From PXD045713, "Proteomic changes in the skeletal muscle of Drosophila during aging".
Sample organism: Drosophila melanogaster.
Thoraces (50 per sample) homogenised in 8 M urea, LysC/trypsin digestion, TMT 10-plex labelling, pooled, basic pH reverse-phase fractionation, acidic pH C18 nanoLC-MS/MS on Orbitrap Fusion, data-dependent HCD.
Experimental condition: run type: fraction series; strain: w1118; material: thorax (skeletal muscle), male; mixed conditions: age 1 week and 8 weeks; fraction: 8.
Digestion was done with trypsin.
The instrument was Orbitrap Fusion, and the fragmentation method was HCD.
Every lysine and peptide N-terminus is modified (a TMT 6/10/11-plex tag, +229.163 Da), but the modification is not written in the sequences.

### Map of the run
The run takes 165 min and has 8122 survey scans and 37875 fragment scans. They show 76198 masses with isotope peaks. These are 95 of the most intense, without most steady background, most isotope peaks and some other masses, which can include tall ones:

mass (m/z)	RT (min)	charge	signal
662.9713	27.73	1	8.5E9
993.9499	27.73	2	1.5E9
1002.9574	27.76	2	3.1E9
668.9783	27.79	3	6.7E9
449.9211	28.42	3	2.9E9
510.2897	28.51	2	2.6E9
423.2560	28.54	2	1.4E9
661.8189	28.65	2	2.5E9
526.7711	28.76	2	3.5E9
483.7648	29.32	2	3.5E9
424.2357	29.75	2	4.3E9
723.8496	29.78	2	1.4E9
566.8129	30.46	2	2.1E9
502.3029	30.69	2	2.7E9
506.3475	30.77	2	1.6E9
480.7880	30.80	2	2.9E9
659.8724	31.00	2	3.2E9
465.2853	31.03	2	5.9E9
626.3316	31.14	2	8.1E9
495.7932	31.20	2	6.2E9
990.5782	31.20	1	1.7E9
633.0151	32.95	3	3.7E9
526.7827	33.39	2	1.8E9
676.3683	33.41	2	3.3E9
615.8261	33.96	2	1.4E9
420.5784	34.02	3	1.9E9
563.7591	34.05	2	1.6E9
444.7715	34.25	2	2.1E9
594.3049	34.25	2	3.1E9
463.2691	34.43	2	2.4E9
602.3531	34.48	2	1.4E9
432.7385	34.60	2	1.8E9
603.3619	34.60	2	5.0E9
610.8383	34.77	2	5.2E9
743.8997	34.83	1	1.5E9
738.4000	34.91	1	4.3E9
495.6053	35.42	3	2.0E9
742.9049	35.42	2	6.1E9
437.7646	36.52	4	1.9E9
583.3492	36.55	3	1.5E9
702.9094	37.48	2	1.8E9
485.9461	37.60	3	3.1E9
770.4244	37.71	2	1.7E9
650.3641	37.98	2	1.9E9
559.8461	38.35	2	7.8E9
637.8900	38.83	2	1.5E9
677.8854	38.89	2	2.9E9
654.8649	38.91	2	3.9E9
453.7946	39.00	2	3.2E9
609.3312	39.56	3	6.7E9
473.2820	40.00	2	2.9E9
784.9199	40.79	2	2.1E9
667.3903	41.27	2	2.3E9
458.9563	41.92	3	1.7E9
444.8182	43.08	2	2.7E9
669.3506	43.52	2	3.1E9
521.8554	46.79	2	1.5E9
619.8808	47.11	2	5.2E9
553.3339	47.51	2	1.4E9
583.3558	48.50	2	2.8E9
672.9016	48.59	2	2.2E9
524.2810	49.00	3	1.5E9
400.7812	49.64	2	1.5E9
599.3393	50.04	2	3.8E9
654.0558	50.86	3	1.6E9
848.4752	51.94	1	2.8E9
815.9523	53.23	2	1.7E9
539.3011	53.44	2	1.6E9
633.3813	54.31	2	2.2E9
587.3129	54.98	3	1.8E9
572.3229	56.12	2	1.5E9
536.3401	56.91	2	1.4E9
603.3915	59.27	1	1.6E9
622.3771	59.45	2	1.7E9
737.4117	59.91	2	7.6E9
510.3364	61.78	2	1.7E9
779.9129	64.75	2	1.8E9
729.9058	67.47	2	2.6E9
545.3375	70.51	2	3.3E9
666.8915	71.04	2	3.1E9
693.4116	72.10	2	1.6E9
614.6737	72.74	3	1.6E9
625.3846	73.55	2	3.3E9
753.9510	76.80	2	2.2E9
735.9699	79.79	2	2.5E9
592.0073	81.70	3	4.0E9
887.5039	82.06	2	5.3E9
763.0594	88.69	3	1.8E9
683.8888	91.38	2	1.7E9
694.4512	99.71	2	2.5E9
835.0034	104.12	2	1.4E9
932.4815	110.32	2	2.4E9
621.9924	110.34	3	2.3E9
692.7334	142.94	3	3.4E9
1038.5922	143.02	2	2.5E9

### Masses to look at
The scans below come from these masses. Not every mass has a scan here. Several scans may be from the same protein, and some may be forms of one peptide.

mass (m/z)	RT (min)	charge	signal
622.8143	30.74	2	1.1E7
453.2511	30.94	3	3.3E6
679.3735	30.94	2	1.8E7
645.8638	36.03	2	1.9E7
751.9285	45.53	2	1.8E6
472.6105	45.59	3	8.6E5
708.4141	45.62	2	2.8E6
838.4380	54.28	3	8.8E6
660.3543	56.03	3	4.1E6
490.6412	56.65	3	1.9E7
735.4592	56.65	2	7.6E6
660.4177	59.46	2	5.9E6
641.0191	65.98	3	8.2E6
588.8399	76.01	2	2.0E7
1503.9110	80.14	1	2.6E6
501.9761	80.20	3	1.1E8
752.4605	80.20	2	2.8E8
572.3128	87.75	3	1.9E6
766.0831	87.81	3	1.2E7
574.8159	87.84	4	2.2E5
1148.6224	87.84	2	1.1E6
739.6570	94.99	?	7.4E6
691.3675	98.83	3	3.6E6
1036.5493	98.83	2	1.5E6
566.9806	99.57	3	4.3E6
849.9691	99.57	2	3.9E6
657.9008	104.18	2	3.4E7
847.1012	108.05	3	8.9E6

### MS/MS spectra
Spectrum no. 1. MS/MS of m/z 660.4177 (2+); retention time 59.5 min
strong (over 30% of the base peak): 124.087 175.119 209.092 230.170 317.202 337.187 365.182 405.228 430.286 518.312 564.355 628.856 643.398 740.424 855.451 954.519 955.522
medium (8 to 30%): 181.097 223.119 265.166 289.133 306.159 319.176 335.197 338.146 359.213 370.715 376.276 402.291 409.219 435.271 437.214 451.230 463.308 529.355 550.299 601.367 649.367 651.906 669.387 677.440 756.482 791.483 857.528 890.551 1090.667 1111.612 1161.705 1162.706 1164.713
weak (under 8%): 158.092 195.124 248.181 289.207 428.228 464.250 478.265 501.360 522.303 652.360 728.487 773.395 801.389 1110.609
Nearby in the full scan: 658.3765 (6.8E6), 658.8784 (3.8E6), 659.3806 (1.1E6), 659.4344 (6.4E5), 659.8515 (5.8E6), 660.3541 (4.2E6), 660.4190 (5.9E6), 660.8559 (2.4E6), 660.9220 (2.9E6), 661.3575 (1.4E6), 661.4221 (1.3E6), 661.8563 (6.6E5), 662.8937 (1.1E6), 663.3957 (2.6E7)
Top hit: SLVNITSK
Conf.: high
Other possibilities: none close
Source protein: FI07910p (CG2022-RA, B5RJP1)
Peak labels:
| m/z | ion |
|---|---|
| 230.170 | cleaved tag |
| 289.207 | a(1) |
| 317.202 | b(1) |
| 376.276 | y(1) |
| 402.291 | a(2) |
| 430.286 | b(2) |
| 463.308 | y(2) |
| 501.360 | a(3) |
| 529.355 | b(3) |
| 564.355 | y(3) |
| 643.398 | b(4) |
| 651.906 | precursor-17^2 |
| 677.440 | y(4) |
| 728.487 | a(5) |
| 756.482 | b(5) |
| 791.483 | y(5) |
| 857.528 | b(6) |
| 890.551 | y(6) |

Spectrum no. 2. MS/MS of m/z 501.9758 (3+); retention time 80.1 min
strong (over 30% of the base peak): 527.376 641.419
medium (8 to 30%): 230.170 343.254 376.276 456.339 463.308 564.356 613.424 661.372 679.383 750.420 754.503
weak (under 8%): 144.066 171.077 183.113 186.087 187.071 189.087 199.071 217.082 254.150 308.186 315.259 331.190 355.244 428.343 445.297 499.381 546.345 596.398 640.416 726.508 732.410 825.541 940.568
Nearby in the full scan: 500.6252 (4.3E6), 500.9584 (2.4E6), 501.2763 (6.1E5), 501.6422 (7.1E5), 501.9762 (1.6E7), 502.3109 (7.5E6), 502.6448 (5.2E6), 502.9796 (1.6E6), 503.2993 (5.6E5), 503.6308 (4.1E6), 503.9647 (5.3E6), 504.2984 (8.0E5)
Top hit: LLANIADTSK
Conf.: high
Other possibilities: none close
Source protein: Electrogenic aspartate/glutamate antiporter Aralar, mitochondrial (Aralar, Q9VA73)
Peak labels:
| m/z | ion |
|---|---|
| 171.077 | int TS-18 |
| 186.087 | int AN |
| 187.071 | int AD |
| 189.087 | int TS |
| 199.071 | int DT-18 |
| 217.082 | int DT |
| 230.170 | cleaved tag |
| 315.259 | a(1) |
| 331.190 | y(4)-18^2 |
| 343.254 | b(1) |
| 376.276 | y(1) |
| 428.343 | a(2) |
| 445.297 | y(2)-18 |
| 456.339 | b(2) |
| 463.308 | y(2) |
| 499.381 | a(3) |
| 527.376 | b(3) |
| 546.345 | y(3)-18 |
| 564.356 | y(3) |
| 613.424 | a(4) |
| 641.419 | b(4) |
| 661.372 | y(4)-18 |
| 679.383 | y(4) |
| 726.508 | a(5) |
| 732.410 | y(5)-18 |
| 750.420 | y(5) |
| 754.503 | b(5) |
| 825.541 | b(6) |
| 940.568 | b(7) |

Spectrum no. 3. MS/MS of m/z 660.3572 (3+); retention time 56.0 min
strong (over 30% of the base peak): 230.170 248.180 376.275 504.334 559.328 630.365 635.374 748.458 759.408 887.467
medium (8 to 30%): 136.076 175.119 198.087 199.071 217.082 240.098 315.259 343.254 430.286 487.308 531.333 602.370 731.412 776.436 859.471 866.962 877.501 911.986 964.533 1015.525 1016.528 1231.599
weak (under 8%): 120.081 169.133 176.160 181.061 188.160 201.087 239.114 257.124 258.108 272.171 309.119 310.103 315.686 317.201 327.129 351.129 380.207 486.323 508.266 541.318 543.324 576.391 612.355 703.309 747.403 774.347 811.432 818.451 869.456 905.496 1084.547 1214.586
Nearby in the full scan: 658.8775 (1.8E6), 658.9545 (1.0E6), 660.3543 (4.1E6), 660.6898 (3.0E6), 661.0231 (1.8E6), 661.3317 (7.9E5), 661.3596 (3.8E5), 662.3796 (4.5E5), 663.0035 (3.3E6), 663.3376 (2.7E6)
Top hit: ISEAEQQSELMQK
Conf.: high
Other possibilities: none close
Source protein: Uncharacterized protein, isoform D (CG15655, Q9W2L7)
Peak labels:
| m/z | ion |
|---|---|
| 199.071 | int SE-18 |
| 201.087 | int EA |
| 217.082 | int SE |
| 230.170 | cleaved tag |
| 240.098 | int EQ-18 |
| 257.124 | int QQ |
| 258.108 | int EQ |
| 315.259 | a(1) |
| 343.254 | b(1) |
| 376.275 | y(1) |
| 430.286 | b(2) |
| 486.323 | y(2)-18 |
| 487.308 | y(2)-17 |
| 504.334 | y(2) |
| 531.333 | a(3) |
| 541.318 | b(3)-18 |
| 559.328 | b(3) |
| 602.370 | a(4) |
| 612.355 | b(4)-18 |
| 630.365 | b(4) |
| 635.374 | y(3) |
| 731.412 | a(5) |
| 748.458 | y(4) |
| 759.408 | b(5) |
| 859.471 | a(6) |
| 869.456 | b(6)-18 |
| 877.501 | y(5) |
| 887.467 | b(6) |
| 964.533 | y(6) |
| 1015.525 | b(7) |
| 1016.528 | b(7) isotope |
| 1084.547 | b(8)-18 |
| 1231.599 | b(9) |

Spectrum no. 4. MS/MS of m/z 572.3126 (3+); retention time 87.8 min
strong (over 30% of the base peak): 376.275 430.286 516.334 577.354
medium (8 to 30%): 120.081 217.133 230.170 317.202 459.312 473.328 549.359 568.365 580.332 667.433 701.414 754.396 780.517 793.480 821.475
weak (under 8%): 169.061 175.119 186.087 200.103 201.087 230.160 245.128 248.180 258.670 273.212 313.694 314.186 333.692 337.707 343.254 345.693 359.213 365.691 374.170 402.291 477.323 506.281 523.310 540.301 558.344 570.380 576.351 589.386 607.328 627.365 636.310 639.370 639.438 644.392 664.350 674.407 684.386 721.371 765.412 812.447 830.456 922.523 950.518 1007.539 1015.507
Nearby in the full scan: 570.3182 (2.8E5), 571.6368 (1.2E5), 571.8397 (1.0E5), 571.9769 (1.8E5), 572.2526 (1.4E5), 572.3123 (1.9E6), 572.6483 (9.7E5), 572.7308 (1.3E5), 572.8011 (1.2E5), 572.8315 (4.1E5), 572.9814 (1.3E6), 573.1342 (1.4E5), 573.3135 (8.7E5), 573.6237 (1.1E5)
Top hit: SLFPFEGQGM(ox)K
Conf.: high
Other possibilities: none close
Source protein: Karst, isoform E (kst, A8JNJ6)
Peak labels:
| m/z | ion |
|---|---|
| 120.081 | Imm-F |
| 186.087 | int GQ |
| 217.133 | int FP-28 |
| 230.170 | cleaved tag |
| 245.128 | int FP |
| 317.202 | b(1) |
| 374.170 | int PFE |
| 376.275 | y(1) |
| 402.291 | a(2) |
| 430.286 | b(2) |
| 459.312 | y(2)-64 |
| 506.281 | y(2)-17 |
| 516.334 | y(3)-64 |
| 523.310 | y(2) |
| 549.359 | a(3) |
| 577.354 | b(3) |
| 580.332 | y(3) |
| 644.392 | y(4)-64 |
| 674.407 | b(4) |
| 701.414 | y(5)-64 |
| 765.412 | y(5) |
| 793.480 | a(5) |
| 821.475 | b(5) |
| 830.456 | y(6)-64 |
| 922.523 | a(6) |
| 950.518 | b(6) |
| 1007.539 | b(7) |

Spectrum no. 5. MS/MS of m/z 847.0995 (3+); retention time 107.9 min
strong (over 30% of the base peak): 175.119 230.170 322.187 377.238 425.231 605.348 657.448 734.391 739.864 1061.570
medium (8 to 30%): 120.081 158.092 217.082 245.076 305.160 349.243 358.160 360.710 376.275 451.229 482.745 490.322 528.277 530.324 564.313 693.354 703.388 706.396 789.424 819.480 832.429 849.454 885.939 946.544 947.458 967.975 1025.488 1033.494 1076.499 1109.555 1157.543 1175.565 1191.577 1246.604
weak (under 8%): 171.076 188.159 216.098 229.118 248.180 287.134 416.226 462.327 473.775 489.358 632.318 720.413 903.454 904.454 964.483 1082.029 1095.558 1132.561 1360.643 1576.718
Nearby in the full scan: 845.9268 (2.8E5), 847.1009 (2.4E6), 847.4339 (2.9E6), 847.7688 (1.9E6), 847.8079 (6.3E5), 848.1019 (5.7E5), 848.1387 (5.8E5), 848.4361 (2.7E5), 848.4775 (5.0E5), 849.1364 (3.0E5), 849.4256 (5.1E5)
Top hit: FIDELVDTNAVEDERIEFR
Conf.: high
Other possibilities: none close
Source protein: Myomesin and myosin binding protein (MnM, Q9VZT8)
Peak labels:
| m/z | ion |
|---|---|
| 120.081 | Imm-F |
| 158.092 | y(1)-17 |
| 175.119 | y(1) |
| 216.098 | int TN |
| 217.082 | int DT |
| 229.118 | int ID |
| 230.170 | cleaved tag |
| 245.076 | int DE |
| 287.134 | int TNA |
| 305.160 | y(2)-17 |
| 322.187 | y(2) |
| 349.243 | a(1) |
| 358.160 | int IDE |
| 360.710 | y(5)^2 |
| 377.238 | b(1) |
| 416.226 | y(6)-18^2 |
| 425.231 | y(6)^2 |
| 451.229 | y(3) |
| 462.327 | a(2) |
| 482.745 | y(7)^2 |
| 490.322 | b(2) |
| 528.277 | int ERIE |
| 564.313 | y(4) |
| 605.348 | b(3) |
| 632.318 | y(10)^2 |
| 703.388 | y(5)-17 |
| 706.396 | a(4) |
| 720.413 | y(5) |
| 734.391 | b(4) |
| 739.864 | y(12)^2 |
| 832.429 | y(6)-17 |
| 849.454 | y(6) |
| 903.454 | y(15)^2 |
| 946.544 | b(6) |
| 947.458 | y(7)-17 |
| 964.483 | y(7) |
| 967.975 | y(16)^2 |
| 1025.488 | y(17)^2 |
| 1061.570 | b(7) |
| 1076.499 | y(8)-17 |
| 1082.029 | y(18)^2 |
| 1109.555 | b(17)^2 |
| 1175.565 | y(9)-17 |
| 1246.604 | y(10)-17 |
| 1360.643 | y(11)-17 |
| 1576.718 | y(13)-17 |

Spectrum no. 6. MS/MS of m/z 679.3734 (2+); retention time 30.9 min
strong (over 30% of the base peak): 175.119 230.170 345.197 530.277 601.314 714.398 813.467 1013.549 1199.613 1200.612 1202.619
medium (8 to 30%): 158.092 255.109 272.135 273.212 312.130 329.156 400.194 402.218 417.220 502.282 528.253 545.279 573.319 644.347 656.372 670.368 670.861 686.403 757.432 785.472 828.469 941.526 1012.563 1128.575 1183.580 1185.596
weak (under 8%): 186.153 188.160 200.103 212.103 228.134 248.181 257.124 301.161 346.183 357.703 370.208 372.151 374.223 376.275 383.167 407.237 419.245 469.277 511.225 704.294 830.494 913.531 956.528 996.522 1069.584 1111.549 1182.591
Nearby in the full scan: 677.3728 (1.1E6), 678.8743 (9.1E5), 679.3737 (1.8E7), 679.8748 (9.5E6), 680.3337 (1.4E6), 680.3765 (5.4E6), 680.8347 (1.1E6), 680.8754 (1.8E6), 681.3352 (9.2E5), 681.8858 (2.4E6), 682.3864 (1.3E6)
Top hit: DGQALVQAGNR
Conf.: high
Other possibilities: none close
Source protein: Karst, isoform E (kst, A8JNJ6)
Peak labels:
| m/z | ion |
|---|---|
| 158.092 | y(1)-17 |
| 175.119 | y(1) |
| 200.103 | int QA |
| 228.134 | int VQ |
| 230.170 | cleaved tag |
| 257.124 | int GQA |
| 272.135 | y(2)-17 |
| 329.156 | y(3)-17 |
| 345.197 | b(1) |
| 346.183 | y(3) |
| 370.208 | int GQAL |
| 374.223 | a(2) |
| 400.194 | y(4)-17 |
| 402.218 | b(2) |
| 417.220 | y(4) |
| 502.282 | a(3) |
| 528.253 | y(5)-17 |
| 530.277 | b(3) |
| 545.279 | y(5) |
| 573.319 | a(4) |
| 601.314 | b(4) |
| 644.347 | y(6) |
| 670.368 | precursor-18^2 |
| 670.861 | precursor-17^2 |
| 686.403 | a(5) |
| 714.398 | b(5) |
| 757.432 | y(7) |
| 785.472 | a(6) |
| 813.467 | b(6) |
| 828.469 | y(8) |
| 913.531 | a(7) |
| 941.526 | b(7) |
| 956.528 | y(9) |
| 996.522 | y(10)-17 |
| 1012.563 | b(8) |
| 1013.549 | y(10) |
| 1069.584 | b(9) |

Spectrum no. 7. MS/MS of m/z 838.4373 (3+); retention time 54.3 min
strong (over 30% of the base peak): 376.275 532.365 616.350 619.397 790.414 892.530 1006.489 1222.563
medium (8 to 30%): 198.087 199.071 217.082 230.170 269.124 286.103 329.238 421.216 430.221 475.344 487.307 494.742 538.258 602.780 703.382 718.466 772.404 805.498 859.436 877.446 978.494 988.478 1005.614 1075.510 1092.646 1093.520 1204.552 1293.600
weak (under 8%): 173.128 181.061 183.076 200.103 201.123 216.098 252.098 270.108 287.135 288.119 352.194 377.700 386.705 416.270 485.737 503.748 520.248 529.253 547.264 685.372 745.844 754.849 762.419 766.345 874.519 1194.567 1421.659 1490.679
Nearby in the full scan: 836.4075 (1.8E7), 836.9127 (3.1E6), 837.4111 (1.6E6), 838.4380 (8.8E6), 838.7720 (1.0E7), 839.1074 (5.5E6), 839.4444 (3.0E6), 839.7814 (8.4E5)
Top hit: VSAESSSESEAQSISSVSGVK
Conf.: high
Other possibilities: none close
Source protein: Karst, isoform E (kst, A8JNJ6)
Peak labels:
| m/z | ion |
|---|---|
| 173.128 | int SI-28 |
| 198.087 | int QS-18 |
| 199.071 | int ES-18 |
| 200.103 | int AQ |
| 201.123 | int SI |
| 216.098 | int QS |
| 217.082 | int ES |
| 230.170 | cleaved tag |
| 269.124 | int AQS-18 |
| 270.108 | int SAE-18 |
| 287.135 | int AQS |
| 288.119 | int SAE |
| 329.238 | b(1) |
| 376.275 | y(1) |
| 416.270 | b(2) |
| 475.344 | y(2) |
| 487.307 | b(3) |
| 532.365 | y(3) |
| 616.350 | b(4) |
| 619.397 | y(4) |
| 685.372 | b(5)-18 |
| 703.382 | b(5) |
| 718.466 | y(5) |
| 762.419 | a(6) |
| 772.404 | b(6)-18 |
| 790.414 | b(6) |
| 805.498 | y(6) |
| 859.436 | b(7)-18 |
| 874.519 | y(7)-18 |
| 877.446 | b(7) |
| 892.530 | y(7) |
| 978.494 | a(8) |
| 988.478 | b(8)-18 |
| 1005.614 | y(8) |
| 1006.489 | b(8) |
| 1075.510 | b(9)-18 |
| 1092.646 | y(9) |
| 1093.520 | b(9) |
| 1194.567 | a(10) |
| 1204.552 | b(10)-18 |
| 1222.563 | b(10) |
| 1293.600 | b(11) |
| 1421.659 | b(12) |
| 1490.679 | b(13)-18 |

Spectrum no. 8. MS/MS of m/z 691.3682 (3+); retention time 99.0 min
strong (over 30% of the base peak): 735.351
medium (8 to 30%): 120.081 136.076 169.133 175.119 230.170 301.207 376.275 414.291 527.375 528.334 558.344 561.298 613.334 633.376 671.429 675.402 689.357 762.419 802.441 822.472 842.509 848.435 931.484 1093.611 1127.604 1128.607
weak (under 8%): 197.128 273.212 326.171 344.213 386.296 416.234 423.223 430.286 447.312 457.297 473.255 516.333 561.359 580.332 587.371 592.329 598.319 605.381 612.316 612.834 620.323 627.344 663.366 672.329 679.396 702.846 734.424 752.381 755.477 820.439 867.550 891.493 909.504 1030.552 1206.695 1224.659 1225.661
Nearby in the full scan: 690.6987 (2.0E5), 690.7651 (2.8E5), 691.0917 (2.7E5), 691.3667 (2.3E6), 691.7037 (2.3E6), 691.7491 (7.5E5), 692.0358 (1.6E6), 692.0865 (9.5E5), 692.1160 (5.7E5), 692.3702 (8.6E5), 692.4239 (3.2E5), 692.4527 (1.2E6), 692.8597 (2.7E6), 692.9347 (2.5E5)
Top hit: GEGFDLPPVEIQGSLER
Conf.: high
Other possibilities: none close
Source protein: Karst, isoform E (kst, A8JNJ6)
Peak labels:
| m/z | ion |
|---|---|
| 120.081 | Imm-F |
| 175.119 | y(1) |
| 230.170 | cleaved tag |
| 326.171 | int DLP |
| 416.234 | b(2) |
| 423.223 | int DLPP |
| 473.255 | b(3) |
| 561.298 | y(5) |
| 592.329 | a(4) |
| 612.834 | y(11)^2 |
| 620.323 | b(4) |
| 672.329 | y(6)-17 |
| 689.357 | y(6) |
| 735.351 | b(5) |
| 802.441 | y(7) |
| 820.439 | a(6) |
| 848.435 | b(6) |
| 931.484 | y(8) |
| 1030.552 | y(9) |
| 1127.604 | y(10) |
| 1128.607 | y(10) isotope |
| 1224.659 | y(11) |
| 1225.661 | y(11) isotope |

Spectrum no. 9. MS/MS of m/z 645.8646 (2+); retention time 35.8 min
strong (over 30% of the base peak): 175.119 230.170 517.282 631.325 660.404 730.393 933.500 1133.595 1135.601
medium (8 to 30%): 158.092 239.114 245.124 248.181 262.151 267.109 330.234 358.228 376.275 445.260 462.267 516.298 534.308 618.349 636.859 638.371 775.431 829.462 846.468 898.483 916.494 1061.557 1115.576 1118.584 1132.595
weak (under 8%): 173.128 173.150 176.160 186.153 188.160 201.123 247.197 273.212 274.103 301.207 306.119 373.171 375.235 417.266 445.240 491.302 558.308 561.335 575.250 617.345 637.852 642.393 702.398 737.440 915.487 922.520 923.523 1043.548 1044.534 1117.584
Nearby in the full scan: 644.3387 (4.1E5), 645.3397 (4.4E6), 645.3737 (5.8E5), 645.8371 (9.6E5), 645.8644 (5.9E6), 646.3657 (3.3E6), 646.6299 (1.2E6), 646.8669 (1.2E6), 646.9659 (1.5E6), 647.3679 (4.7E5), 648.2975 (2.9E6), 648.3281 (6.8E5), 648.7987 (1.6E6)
Top hit: QSADVVSISR
Conf.: high
Other possibilities: none close
Source protein: Myomesin and myosin binding protein (MnM, Q9VZT8)
Peak labels:
| m/z | ion |
|---|---|
| 158.092 | y(1)-17 |
| 173.128 | int SI-28 |
| 175.119 | y(1) |
| 201.123 | int SI |
| 230.170 | cleaved tag |
| 245.124 | y(2)-17 |
| 262.151 | y(2) |
| 274.103 | int SAD |
| 330.234 | a(1) |
| 358.228 | b(1) |
| 373.171 | int SADV |
| 375.235 | y(3) |
| 417.266 | a(2) |
| 445.240 | y(4)-17 |
| 445.260 | b(2) |
| 462.267 | y(4) |
| 516.298 | b(3) |
| 561.335 | y(5) |
| 631.325 | b(4) |
| 636.859 | precursor-18^2 |
| 642.393 | y(6)-18 |
| 660.404 | y(6) |
| 702.398 | a(5) |
| 730.393 | b(5) |
| 775.431 | y(7) |
| 829.462 | b(6) |
| 846.468 | y(8) |
| 898.483 | b(7)-18 |
| 915.487 | y(9)-18 |
| 916.494 | b(7) |
| 933.500 | y(9) |

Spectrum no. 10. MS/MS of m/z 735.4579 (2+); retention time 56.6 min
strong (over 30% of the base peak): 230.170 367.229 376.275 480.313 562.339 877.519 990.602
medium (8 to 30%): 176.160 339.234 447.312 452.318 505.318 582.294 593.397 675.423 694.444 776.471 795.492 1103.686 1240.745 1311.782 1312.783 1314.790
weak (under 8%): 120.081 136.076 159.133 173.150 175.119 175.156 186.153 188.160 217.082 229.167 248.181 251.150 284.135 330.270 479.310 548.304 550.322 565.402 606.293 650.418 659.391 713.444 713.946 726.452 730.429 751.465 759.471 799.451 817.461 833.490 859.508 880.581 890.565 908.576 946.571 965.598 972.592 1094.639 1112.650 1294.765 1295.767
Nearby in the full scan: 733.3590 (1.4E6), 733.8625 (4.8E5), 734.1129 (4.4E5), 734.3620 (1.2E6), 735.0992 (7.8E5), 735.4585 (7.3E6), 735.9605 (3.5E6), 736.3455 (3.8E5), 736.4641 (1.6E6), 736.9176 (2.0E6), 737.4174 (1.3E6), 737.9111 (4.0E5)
Top hit: HLLTTLGEK
Conf.: high
Other possibilities: none close
Source protein: Myosin-2 essential light chain (Mlc-c, P54357)
Peak labels:
| m/z | ion |
|---|---|
| 230.170 | cleaved tag |
| 339.234 | a(1) |
| 367.229 | b(1) |
| 376.275 | y(1) |
| 452.318 | a(2) |
| 480.313 | b(2) |
| 505.318 | y(2) |
| 562.339 | y(3) |
| 565.402 | a(3) |
| 593.397 | b(3) |
| 675.423 | y(4) |
| 694.444 | b(4) |
| 726.452 | precursor-18^2 |
| 776.471 | y(5) |
| 795.492 | b(5) |
| 859.508 | y(6)-18 |
| 877.519 | y(6) |
| 880.581 | a(6) |
| 890.565 | b(6)-18 |
| 908.576 | b(6) |
| 965.598 | b(7) |
| 972.592 | y(7)-18 |
| 990.602 | y(7) |
| 1094.639 | b(8) |
| 1103.686 | y(8) |

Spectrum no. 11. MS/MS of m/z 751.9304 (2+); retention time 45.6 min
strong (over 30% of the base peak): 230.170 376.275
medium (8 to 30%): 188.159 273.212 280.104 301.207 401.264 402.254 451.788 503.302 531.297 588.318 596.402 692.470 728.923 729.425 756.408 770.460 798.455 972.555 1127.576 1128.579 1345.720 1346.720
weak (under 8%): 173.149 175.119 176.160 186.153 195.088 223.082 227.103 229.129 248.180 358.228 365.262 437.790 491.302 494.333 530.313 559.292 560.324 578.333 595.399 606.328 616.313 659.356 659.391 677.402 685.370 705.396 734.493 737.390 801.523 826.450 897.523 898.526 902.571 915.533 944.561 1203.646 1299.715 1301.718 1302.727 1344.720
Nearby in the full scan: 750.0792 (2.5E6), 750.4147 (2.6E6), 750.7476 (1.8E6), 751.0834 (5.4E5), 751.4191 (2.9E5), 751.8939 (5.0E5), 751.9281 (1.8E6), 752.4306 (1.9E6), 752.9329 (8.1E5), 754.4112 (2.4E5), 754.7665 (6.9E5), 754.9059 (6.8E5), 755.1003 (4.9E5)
Top hit: ATEQPELEK
Conf.: low
Other possibilities: none close
Source protein: Tenectin isoform 1 (tnc, D0UGE6), if the peptide is right
Peak labels:
| m/z | ion |
|---|---|
| 230.170 | cleaved tag |
| 273.212 | a(1) |
| 301.207 | b(1) |
| 376.275 | y(1) |
| 402.254 | b(2) |
| 503.302 | a(3) |
| 531.297 | b(3) |
| 659.356 | b(4) |
| 756.408 | b(5) |
| 972.555 | y(6) |
| 1127.576 | b(8) |
| 1128.579 | b(8) isotope |

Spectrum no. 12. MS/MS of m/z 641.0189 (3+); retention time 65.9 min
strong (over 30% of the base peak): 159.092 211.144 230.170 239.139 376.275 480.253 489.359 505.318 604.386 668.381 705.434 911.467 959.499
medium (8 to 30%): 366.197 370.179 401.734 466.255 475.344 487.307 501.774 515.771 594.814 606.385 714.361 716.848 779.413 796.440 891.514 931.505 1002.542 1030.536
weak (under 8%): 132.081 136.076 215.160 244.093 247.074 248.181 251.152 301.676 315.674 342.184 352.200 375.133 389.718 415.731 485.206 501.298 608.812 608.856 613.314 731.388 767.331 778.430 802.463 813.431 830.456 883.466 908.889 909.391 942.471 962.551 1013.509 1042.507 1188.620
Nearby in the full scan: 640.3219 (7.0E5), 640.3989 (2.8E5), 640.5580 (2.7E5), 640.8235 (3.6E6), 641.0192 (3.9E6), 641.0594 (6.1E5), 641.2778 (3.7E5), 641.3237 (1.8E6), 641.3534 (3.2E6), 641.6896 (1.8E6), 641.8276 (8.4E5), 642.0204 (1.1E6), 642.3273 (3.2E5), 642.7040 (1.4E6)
Top hit: RDETVEAWTDLK
Conf.: high
Other possibilities: none close
Source protein: Karst, isoform E (kst, A8JNJ6)
Peak labels:
| m/z | ion |
|---|---|
| 159.092 | Imm-W |
| 230.170 | cleaved tag |
| 251.152 | b(2)^2 |
| 315.674 | b(3)^2 |
| 366.197 | b(4)^2 |
| 376.275 | y(1) |
| 415.731 | b(5)^2 |
| 480.253 | b(6)^2 |
| 489.359 | y(2) |
| 501.298 | b(2) |
| 515.771 | b(7)^2 |
| 604.386 | y(3) |
| 608.812 | b(8)^2 |
| 613.314 | b(3)-17 |
| 705.434 | y(4) |
| 714.361 | b(4)-17 |
| 716.848 | b(10)^2 |
| 731.388 | b(4) |
| 802.463 | a(5) |
| 813.431 | b(5)-17 |
| 830.456 | b(5) |
| 891.514 | y(5) |
| 931.505 | a(6) |
| 942.471 | b(6)-17 |
| 959.499 | b(6) |
| 962.551 | y(6) |
| 1002.542 | a(7) |
| 1013.509 | b(7)-17 |
| 1030.536 | b(7) |

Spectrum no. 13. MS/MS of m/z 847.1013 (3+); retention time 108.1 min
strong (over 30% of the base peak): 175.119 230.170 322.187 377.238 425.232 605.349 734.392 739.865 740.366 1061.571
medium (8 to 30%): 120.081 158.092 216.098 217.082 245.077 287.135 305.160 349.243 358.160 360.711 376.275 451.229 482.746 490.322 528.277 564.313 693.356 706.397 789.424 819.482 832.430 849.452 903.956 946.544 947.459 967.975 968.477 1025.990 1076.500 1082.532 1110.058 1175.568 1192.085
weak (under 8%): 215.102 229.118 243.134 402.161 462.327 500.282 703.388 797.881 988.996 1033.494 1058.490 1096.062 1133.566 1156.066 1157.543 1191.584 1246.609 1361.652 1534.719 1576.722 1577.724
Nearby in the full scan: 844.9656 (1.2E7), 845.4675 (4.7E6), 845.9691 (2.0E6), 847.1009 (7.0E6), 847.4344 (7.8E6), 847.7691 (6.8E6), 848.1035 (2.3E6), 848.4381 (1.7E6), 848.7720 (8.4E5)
Same precursor as scan 5 and at about the same time. The peaks in common include that scan's y(3), y(4), y(5)^2, y(6), y(6)^2, y(7)^2, y(12)^2 and y(16)^2.
Top hit: FIDELVDTNAVEDERIEFR
Conf.: high
Other possibilities: none close
Source protein: Myomesin and myosin binding protein (MnM, Q9VZT8)
Peak labels:
| m/z | ion |
|---|---|
| 120.081 | Imm-F |
| 158.092 | y(1)-17 |
| 175.119 | y(1) |
| 215.102 | int VD |
| 216.098 | int TN |
| 217.082 | int DT |
| 229.118 | int ID |
| 230.170 | cleaved tag |
| 243.134 | int EL |
| 245.077 | int DE |
| 287.135 | int TNA |
| 305.160 | y(2)-17 |
| 322.187 | y(2) |
| 349.243 | a(1) |
| 358.160 | int IDE |
| 360.711 | y(5)^2 |
| 377.238 | b(1) |
| 402.161 | int DTNA |
| 425.232 | y(6)^2 |
| 451.229 | y(3) |
| 462.327 | a(2) |
| 482.746 | y(7)^2 |
| 490.322 | b(2) |
| 528.277 | int ERIE |
| 564.313 | y(4) |
| 605.349 | b(3) |
| 703.388 | y(5)-17 |
| 706.397 | a(4) |
| 734.392 | b(4) |
| 739.865 | y(12)^2 |
| 740.366 | y(12)^2 isotope |
| 832.430 | y(6)-17 |
| 849.452 | y(6) |
| 946.544 | b(6) |
| 947.459 | y(7)-17 |
| 967.975 | y(16)^2 |
| 1061.571 | b(7) |
| 1076.500 | y(8)-17 |
| 1175.568 | y(9)-17 |
| 1246.609 | y(10)-17 |
| 1576.722 | y(13)-17 |
| 1577.724 | y(13)-17 isotope |

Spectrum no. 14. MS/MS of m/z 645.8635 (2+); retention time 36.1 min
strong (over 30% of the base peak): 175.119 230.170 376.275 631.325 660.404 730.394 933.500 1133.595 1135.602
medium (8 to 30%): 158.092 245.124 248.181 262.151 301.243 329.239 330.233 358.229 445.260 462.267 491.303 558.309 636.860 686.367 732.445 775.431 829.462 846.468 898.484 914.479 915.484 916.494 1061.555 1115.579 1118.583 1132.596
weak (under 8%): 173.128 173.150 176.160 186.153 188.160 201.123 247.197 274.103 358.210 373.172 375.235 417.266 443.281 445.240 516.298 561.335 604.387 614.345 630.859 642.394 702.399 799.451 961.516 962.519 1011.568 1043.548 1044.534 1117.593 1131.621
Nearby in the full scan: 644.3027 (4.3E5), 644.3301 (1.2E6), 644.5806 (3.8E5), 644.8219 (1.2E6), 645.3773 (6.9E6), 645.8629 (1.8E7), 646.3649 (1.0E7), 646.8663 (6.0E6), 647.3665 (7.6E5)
The same precursor as scan 9 and at about the same time. Recurring here: that scan's y(2), y(3), y(4), y(5), y(6), y(7), y(8) and y(9).
Top hit: QSADVVSISR
Conf.: high
Other possibilities: none close
Source protein: Myomesin and myosin binding protein (MnM, Q9VZT8)
Peak labels:
| m/z | ion |
|---|---|
| 158.092 | y(1)-17 |
| 173.128 | int SI-28 |
| 175.119 | y(1) |
| 201.123 | int SI |
| 230.170 | cleaved tag |
| 245.124 | y(2)-17 |
| 262.151 | y(2) |
| 274.103 | int SAD |
| 330.233 | a(1) |
| 358.210 | y(3)-17 |
| 358.229 | b(1) |
| 373.172 | int SADV |
| 375.235 | y(3) |
| 417.266 | a(2) |
| 445.240 | y(4)-17 |
| 445.260 | b(2) |
| 462.267 | y(4) |
| 516.298 | b(3) |
| 561.335 | y(5) |
| 631.325 | b(4) |
| 636.860 | precursor-18^2 |
| 642.394 | y(6)-18 |
| 660.404 | y(6) |
| 702.399 | a(5) |
| 730.394 | b(5) |
| 775.431 | y(7) |
| 829.462 | b(6) |
| 846.468 | y(8) |
| 898.484 | b(7)-18 |
| 915.484 | y(9)-18 |
| 916.494 | b(7) |
| 933.500 | y(9) |
| 1011.568 | b(8)-18 |

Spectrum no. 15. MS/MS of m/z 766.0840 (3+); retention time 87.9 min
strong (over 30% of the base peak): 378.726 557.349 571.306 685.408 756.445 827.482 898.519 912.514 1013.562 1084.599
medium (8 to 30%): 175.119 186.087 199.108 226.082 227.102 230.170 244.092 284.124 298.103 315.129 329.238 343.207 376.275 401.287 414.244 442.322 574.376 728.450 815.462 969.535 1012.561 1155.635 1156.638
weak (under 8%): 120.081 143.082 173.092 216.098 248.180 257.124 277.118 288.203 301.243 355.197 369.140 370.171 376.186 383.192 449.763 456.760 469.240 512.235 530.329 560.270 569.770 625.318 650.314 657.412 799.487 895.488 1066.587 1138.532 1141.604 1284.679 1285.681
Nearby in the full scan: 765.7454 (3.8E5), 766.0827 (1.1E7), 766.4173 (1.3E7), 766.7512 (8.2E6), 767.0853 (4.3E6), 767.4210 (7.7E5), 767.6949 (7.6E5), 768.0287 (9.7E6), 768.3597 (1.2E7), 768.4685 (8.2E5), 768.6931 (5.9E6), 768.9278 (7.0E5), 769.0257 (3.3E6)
Top hit: VLDQAAANEAATPEGVELLR
Conf.: high
Other possibilities: none close
Source protein: Caspase 6-like protein BG2 (Decay, Q9NHF9)
Peak labels:
| m/z | ion |
|---|---|
| 143.082 | int AA |
| 173.092 | int AT |
| 175.119 | y(1) |
| 186.087 | int AN |
| 199.108 | int TP |
| 216.098 | int DQ-28 |
| 227.102 | int PE |
| 230.170 | cleaved tag |
| 244.092 | int DQ |
| 257.124 | int AAN |
| 284.124 | int PEG |
| 288.203 | y(2) |
| 301.243 | a(1) |
| 315.129 | int DQA |
| 329.238 | b(1) |
| 383.192 | int PEGV |
| 401.287 | y(3) |
| 442.322 | b(2) |
| 456.760 | y(8)^2 |
| 512.235 | int PEGVE |
| 530.329 | y(4) |
| 557.349 | b(3) |
| 625.318 | int PEGVEL |
| 657.412 | a(4) |
| 685.408 | b(4) |
| 728.450 | a(5) |
| 756.445 | b(5) |
| 799.487 | a(6) |
| 815.462 | y(7) |
| 827.482 | b(6) |
| 895.488 | y(8)-17 |
| 898.519 | b(7) |
| 912.514 | y(8) |
| 1012.561 | b(8) |
| 1013.562 | y(9) |
| 1066.587 | y(10)-18 |
| 1084.599 | y(10) |
| 1141.604 | b(9) |
| 1155.635 | y(11) |
| 1156.638 | y(11) isotope |
| 1284.679 | y(12) |
| 1285.681 | y(12) isotope |

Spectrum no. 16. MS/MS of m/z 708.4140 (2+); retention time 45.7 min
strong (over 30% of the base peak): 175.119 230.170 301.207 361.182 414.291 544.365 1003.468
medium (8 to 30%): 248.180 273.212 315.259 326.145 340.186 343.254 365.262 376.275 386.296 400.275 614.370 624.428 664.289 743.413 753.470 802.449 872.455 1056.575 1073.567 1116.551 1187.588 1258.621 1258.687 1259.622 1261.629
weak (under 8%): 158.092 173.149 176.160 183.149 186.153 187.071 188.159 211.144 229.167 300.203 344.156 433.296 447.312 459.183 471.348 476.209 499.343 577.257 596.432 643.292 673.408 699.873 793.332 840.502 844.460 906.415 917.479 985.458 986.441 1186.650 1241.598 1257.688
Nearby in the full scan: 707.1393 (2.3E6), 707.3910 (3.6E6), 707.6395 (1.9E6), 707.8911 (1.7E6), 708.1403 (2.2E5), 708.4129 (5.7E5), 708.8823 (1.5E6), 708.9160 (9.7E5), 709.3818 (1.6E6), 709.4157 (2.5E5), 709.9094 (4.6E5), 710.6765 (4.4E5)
Top hit: LGVDEEPAK
Conf.: high
Other possibilities: none close
Source protein: Probable cytochrome P450 6d2 (Cyp6d2, Q9W223)
Peak labels:
| m/z | ion |
|---|---|
| 230.170 | cleaved tag |
| 315.259 | a(1) |
| 343.254 | b(1) |
| 376.275 | y(1) |
| 400.275 | b(2) |
| 447.312 | y(2) |
| 471.348 | a(3) |
| 499.343 | b(3) |
| 544.365 | y(3) |
| 614.370 | b(4) |
| 673.408 | y(4) |
| 743.413 | b(5) |
| 802.449 | y(5) |
| 844.460 | a(6) |
| 872.455 | b(6) |
| 917.479 | y(6) |
| 1073.567 | y(8) |
Probably co-isolated: AIPLESTDGER, 2+, precursor 708.88. Ions: y(1) 175.119, y(3) 361.182, b(2) 414.291, y(4) 476.209, y(5) 577.257, b(4) 624.428, y(6) 664.289, b(5) 753.470, y(7) 793.332, b(6) 840.502, y(8) 906.415, y(9) 1003.468, b(8) 1056.575, y(10) 1116.551

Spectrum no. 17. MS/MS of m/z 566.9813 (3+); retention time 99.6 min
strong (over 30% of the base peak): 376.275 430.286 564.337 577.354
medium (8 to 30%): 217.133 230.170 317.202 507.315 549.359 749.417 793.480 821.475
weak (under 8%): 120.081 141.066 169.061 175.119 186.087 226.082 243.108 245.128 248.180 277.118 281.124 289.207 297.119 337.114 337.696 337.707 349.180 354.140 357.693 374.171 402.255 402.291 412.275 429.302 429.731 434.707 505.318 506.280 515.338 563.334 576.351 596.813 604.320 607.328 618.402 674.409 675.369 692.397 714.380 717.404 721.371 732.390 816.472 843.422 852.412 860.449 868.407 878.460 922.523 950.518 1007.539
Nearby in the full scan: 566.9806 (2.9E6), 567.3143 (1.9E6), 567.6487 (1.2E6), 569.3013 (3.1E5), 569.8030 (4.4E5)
Relative to scan 4, this peptide measures about 15.99 Da lighter. Recurring here: that scan's b(1), b(2), b(3), b(4), b(5), b(6), b(7) and y(1). Shifted by that mass: scan 4's y(2) to 507.315, y(3) to 564.337, y(5) to 749.417.
Top hit: SLFPFEGQGMK
Conf.: high
Other possibilities: none close
Source protein: Karst, isoform E (kst, A8JNJ6)
Peak labels:
| m/z | ion |
|---|---|
| 120.081 | Imm-F |
| 186.087 | int GQ |
| 217.133 | int FP-28 |
| 230.170 | cleaved tag |
| 243.108 | int GQG |
| 245.128 | int FP |
| 277.118 | int FE |
| 289.207 | a(1) |
| 317.202 | b(1) |
| 374.171 | int PFE |
| 376.275 | y(1) |
| 402.291 | a(2) |
| 412.275 | b(2)-18 |
| 430.286 | b(2) |
| 507.315 | y(2) |
| 549.359 | a(3) |
| 564.337 | y(3) |
| 577.354 | b(3) |
| 674.409 | b(4) |
| 675.369 | y(4)-17 |
| 692.397 | y(4) |
| 732.390 | y(5)-17 |
| 749.417 | y(5) |
| 793.480 | a(5) |
| 821.475 | b(5) |
| 860.449 | y(6)-18 |
| 878.460 | y(6) |
| 922.523 | a(6) |
| 950.518 | b(6) |
| 1007.539 | b(7) |

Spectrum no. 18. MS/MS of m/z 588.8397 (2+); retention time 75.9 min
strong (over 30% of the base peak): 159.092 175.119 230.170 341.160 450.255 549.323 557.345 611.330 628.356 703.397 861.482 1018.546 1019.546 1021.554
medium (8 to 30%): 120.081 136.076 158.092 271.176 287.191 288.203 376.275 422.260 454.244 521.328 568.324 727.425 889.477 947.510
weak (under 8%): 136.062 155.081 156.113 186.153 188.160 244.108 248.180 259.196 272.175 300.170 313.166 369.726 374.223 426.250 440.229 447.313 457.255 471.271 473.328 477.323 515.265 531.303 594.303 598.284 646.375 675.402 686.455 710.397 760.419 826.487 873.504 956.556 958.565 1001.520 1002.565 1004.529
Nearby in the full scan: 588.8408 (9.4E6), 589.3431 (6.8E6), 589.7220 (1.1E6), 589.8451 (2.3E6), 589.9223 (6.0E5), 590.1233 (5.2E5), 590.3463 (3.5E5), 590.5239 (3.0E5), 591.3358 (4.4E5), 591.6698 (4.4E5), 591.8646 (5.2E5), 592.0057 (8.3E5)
Top hit: GYVPGWLR
Conf.: high
Other possibilities: none close
Source protein: Myomesin and myosin binding protein (MnM, Q9VZT8)
Peak labels:
| m/z | ion |
|---|---|
| 136.076 | Imm-Y |
| 155.081 | int PG |
| 158.092 | y(1)-17 |
| 159.092 | Imm-W |
| 175.119 | y(1) |
| 230.170 | cleaved tag |
| 244.108 | int GW |
| 259.196 | a(1) |
| 271.176 | y(2)-17 |
| 272.175 | int WL-28 |
| 287.191 | b(1) |
| 288.203 | y(2) |
| 300.170 | int WL |
| 341.160 | int PGW |
| 422.260 | a(2) |
| 440.229 | int VPGW |
| 450.255 | b(2) |
| 454.244 | int PGWL |
| 457.255 | y(3)-17 |
| 521.328 | a(3) |
| 531.303 | y(4) |
| 549.323 | b(3) |
| 611.330 | y(5)-17 |
| 628.356 | y(5) |
| 646.375 | b(4) |
| 675.402 | a(5) |
| 703.397 | b(5) |
| 710.397 | y(6)-17 |
| 727.425 | y(6) |
| 861.482 | a(6) |
| 889.477 | b(6) |
| 1002.565 | b(7) |

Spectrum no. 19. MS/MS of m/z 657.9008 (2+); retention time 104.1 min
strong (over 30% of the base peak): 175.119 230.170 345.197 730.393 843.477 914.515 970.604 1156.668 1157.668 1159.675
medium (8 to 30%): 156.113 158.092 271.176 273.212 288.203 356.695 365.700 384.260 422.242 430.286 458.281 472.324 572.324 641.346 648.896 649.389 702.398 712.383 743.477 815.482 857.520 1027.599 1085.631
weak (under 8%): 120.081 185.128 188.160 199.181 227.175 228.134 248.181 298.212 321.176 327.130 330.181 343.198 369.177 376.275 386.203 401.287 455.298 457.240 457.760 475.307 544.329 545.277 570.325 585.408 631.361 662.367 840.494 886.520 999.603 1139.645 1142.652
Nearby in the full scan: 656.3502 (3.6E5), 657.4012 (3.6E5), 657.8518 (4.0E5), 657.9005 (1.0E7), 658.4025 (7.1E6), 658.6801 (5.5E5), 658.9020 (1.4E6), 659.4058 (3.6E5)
Top hit: DLNSALALLR
Conf.: high
Other possibilities: none close
Source protein: Karst, isoform E (kst, A8JNJ6)
Peak labels:
| m/z | ion |
|---|---|
| 158.092 | y(1)-17 |
| 175.119 | y(1) |
| 185.128 | int AL |
| 199.181 | int LL-28 |
| 227.175 | int LL |
| 228.134 | int LN |
| 230.170 | cleaved tag |
| 271.176 | y(2)-17 |
| 288.203 | y(2) |
| 298.212 | int LAL |
| 343.198 | int SALA |
| 345.197 | b(1) |
| 384.260 | y(3)-17 |
| 386.203 | int LNSA |
| 401.287 | y(3) |
| 430.286 | a(2) |
| 455.298 | y(4)-17 |
| 458.281 | b(2) |
| 472.324 | y(4) |
| 544.329 | a(3) |
| 572.324 | b(3) |
| 585.408 | y(5) |
| 641.346 | b(4)-18 |
| 648.896 | precursor-18^2 |
| 649.389 | precursor-17^2 |
| 702.398 | a(5) |
| 712.383 | b(5)-18 |
| 730.393 | b(5) |
| 743.477 | y(7) |
| 815.482 | a(6) |
| 840.494 | y(8)-17 |
| 843.477 | b(6) |
| 857.520 | y(8) |
| 886.520 | a(7) |
| 914.515 | b(7) |
| 970.604 | y(9) |
| 999.603 | a(8) |
| 1027.599 | b(8) |

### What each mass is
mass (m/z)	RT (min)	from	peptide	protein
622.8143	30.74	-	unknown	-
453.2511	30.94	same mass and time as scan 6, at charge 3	DGQALVQAGNR	kst
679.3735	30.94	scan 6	DGQALVQAGNR	kst
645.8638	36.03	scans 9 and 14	QSADVVSISR	MnM
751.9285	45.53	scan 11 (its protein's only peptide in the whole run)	ATEQPELEK (uncertain)	tnc, if the peptide is right (rests on one peptide)
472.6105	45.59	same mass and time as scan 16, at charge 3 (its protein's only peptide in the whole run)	LGVDEEPAK	Cyp6d2 (rests on one peptide)
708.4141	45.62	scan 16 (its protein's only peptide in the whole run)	LGVDEEPAK	Cyp6d2 (rests on one peptide)
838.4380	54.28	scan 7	VSAESSSESEAQSISSVSGVK	kst
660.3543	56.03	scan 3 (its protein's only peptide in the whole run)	ISEAEQQSELMQK	Uncharacterized protein, isoform D (Q9W2L7) (rests on one peptide)
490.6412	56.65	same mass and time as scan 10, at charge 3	HLLTTLGEK	Mlc-c
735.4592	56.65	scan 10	HLLTTLGEK	Mlc-c
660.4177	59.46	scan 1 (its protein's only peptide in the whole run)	SLVNITSK	FI07910p (B5RJP1) (rests on one peptide)
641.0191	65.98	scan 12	RDETVEAWTDLK	kst
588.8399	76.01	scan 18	GYVPGWLR	MnM
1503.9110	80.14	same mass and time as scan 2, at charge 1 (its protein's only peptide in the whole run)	LLANIADTSK	Aralar (rests on one peptide)
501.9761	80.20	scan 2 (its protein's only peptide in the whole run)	LLANIADTSK	Aralar (rests on one peptide)
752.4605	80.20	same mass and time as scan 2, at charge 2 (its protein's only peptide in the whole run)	LLANIADTSK	Aralar (rests on one peptide)
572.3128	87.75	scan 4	SLFPFEGQGM(ox)K	kst
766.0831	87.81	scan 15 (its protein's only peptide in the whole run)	VLDQAAANEAATPEGVELLR	Decay (rests on one peptide)
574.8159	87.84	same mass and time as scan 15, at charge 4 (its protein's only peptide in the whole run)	VLDQAAANEAATPEGVELLR	Decay (rests on one peptide)
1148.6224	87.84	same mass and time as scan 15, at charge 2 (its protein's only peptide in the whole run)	VLDQAAANEAATPEGVELLR	Decay (rests on one peptide)
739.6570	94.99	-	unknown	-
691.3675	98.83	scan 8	GEGFDLPPVEIQGSLER	kst
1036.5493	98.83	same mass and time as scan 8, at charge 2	GEGFDLPPVEIQGSLER	kst
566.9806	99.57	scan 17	SLFPFEGQGMK	kst
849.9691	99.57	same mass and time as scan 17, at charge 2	SLFPFEGQGMK	kst
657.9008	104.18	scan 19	DLNSALALLR	kst
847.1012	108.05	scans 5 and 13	FIDELVDTNAVEDERIEFR	MnM

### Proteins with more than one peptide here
- Scans 4, 6, 7, 8, 12, 17 and 19: 6 peptides of Karst, isoform E (kst, A8JNJ6). These scans cover residues 889-899, 1509-1519, 2006-2015, 3439-3450, 3791-3807 and 4277-4297 of its 4337 residues.
- Scans 5, 9, 13, 14 and 18: 3 peptides of Myomesin and myosin binding protein (MnM, Q9VZT8). These scans cover residues 140-158, 865-874 and 1428-1435 of its 1443 residues.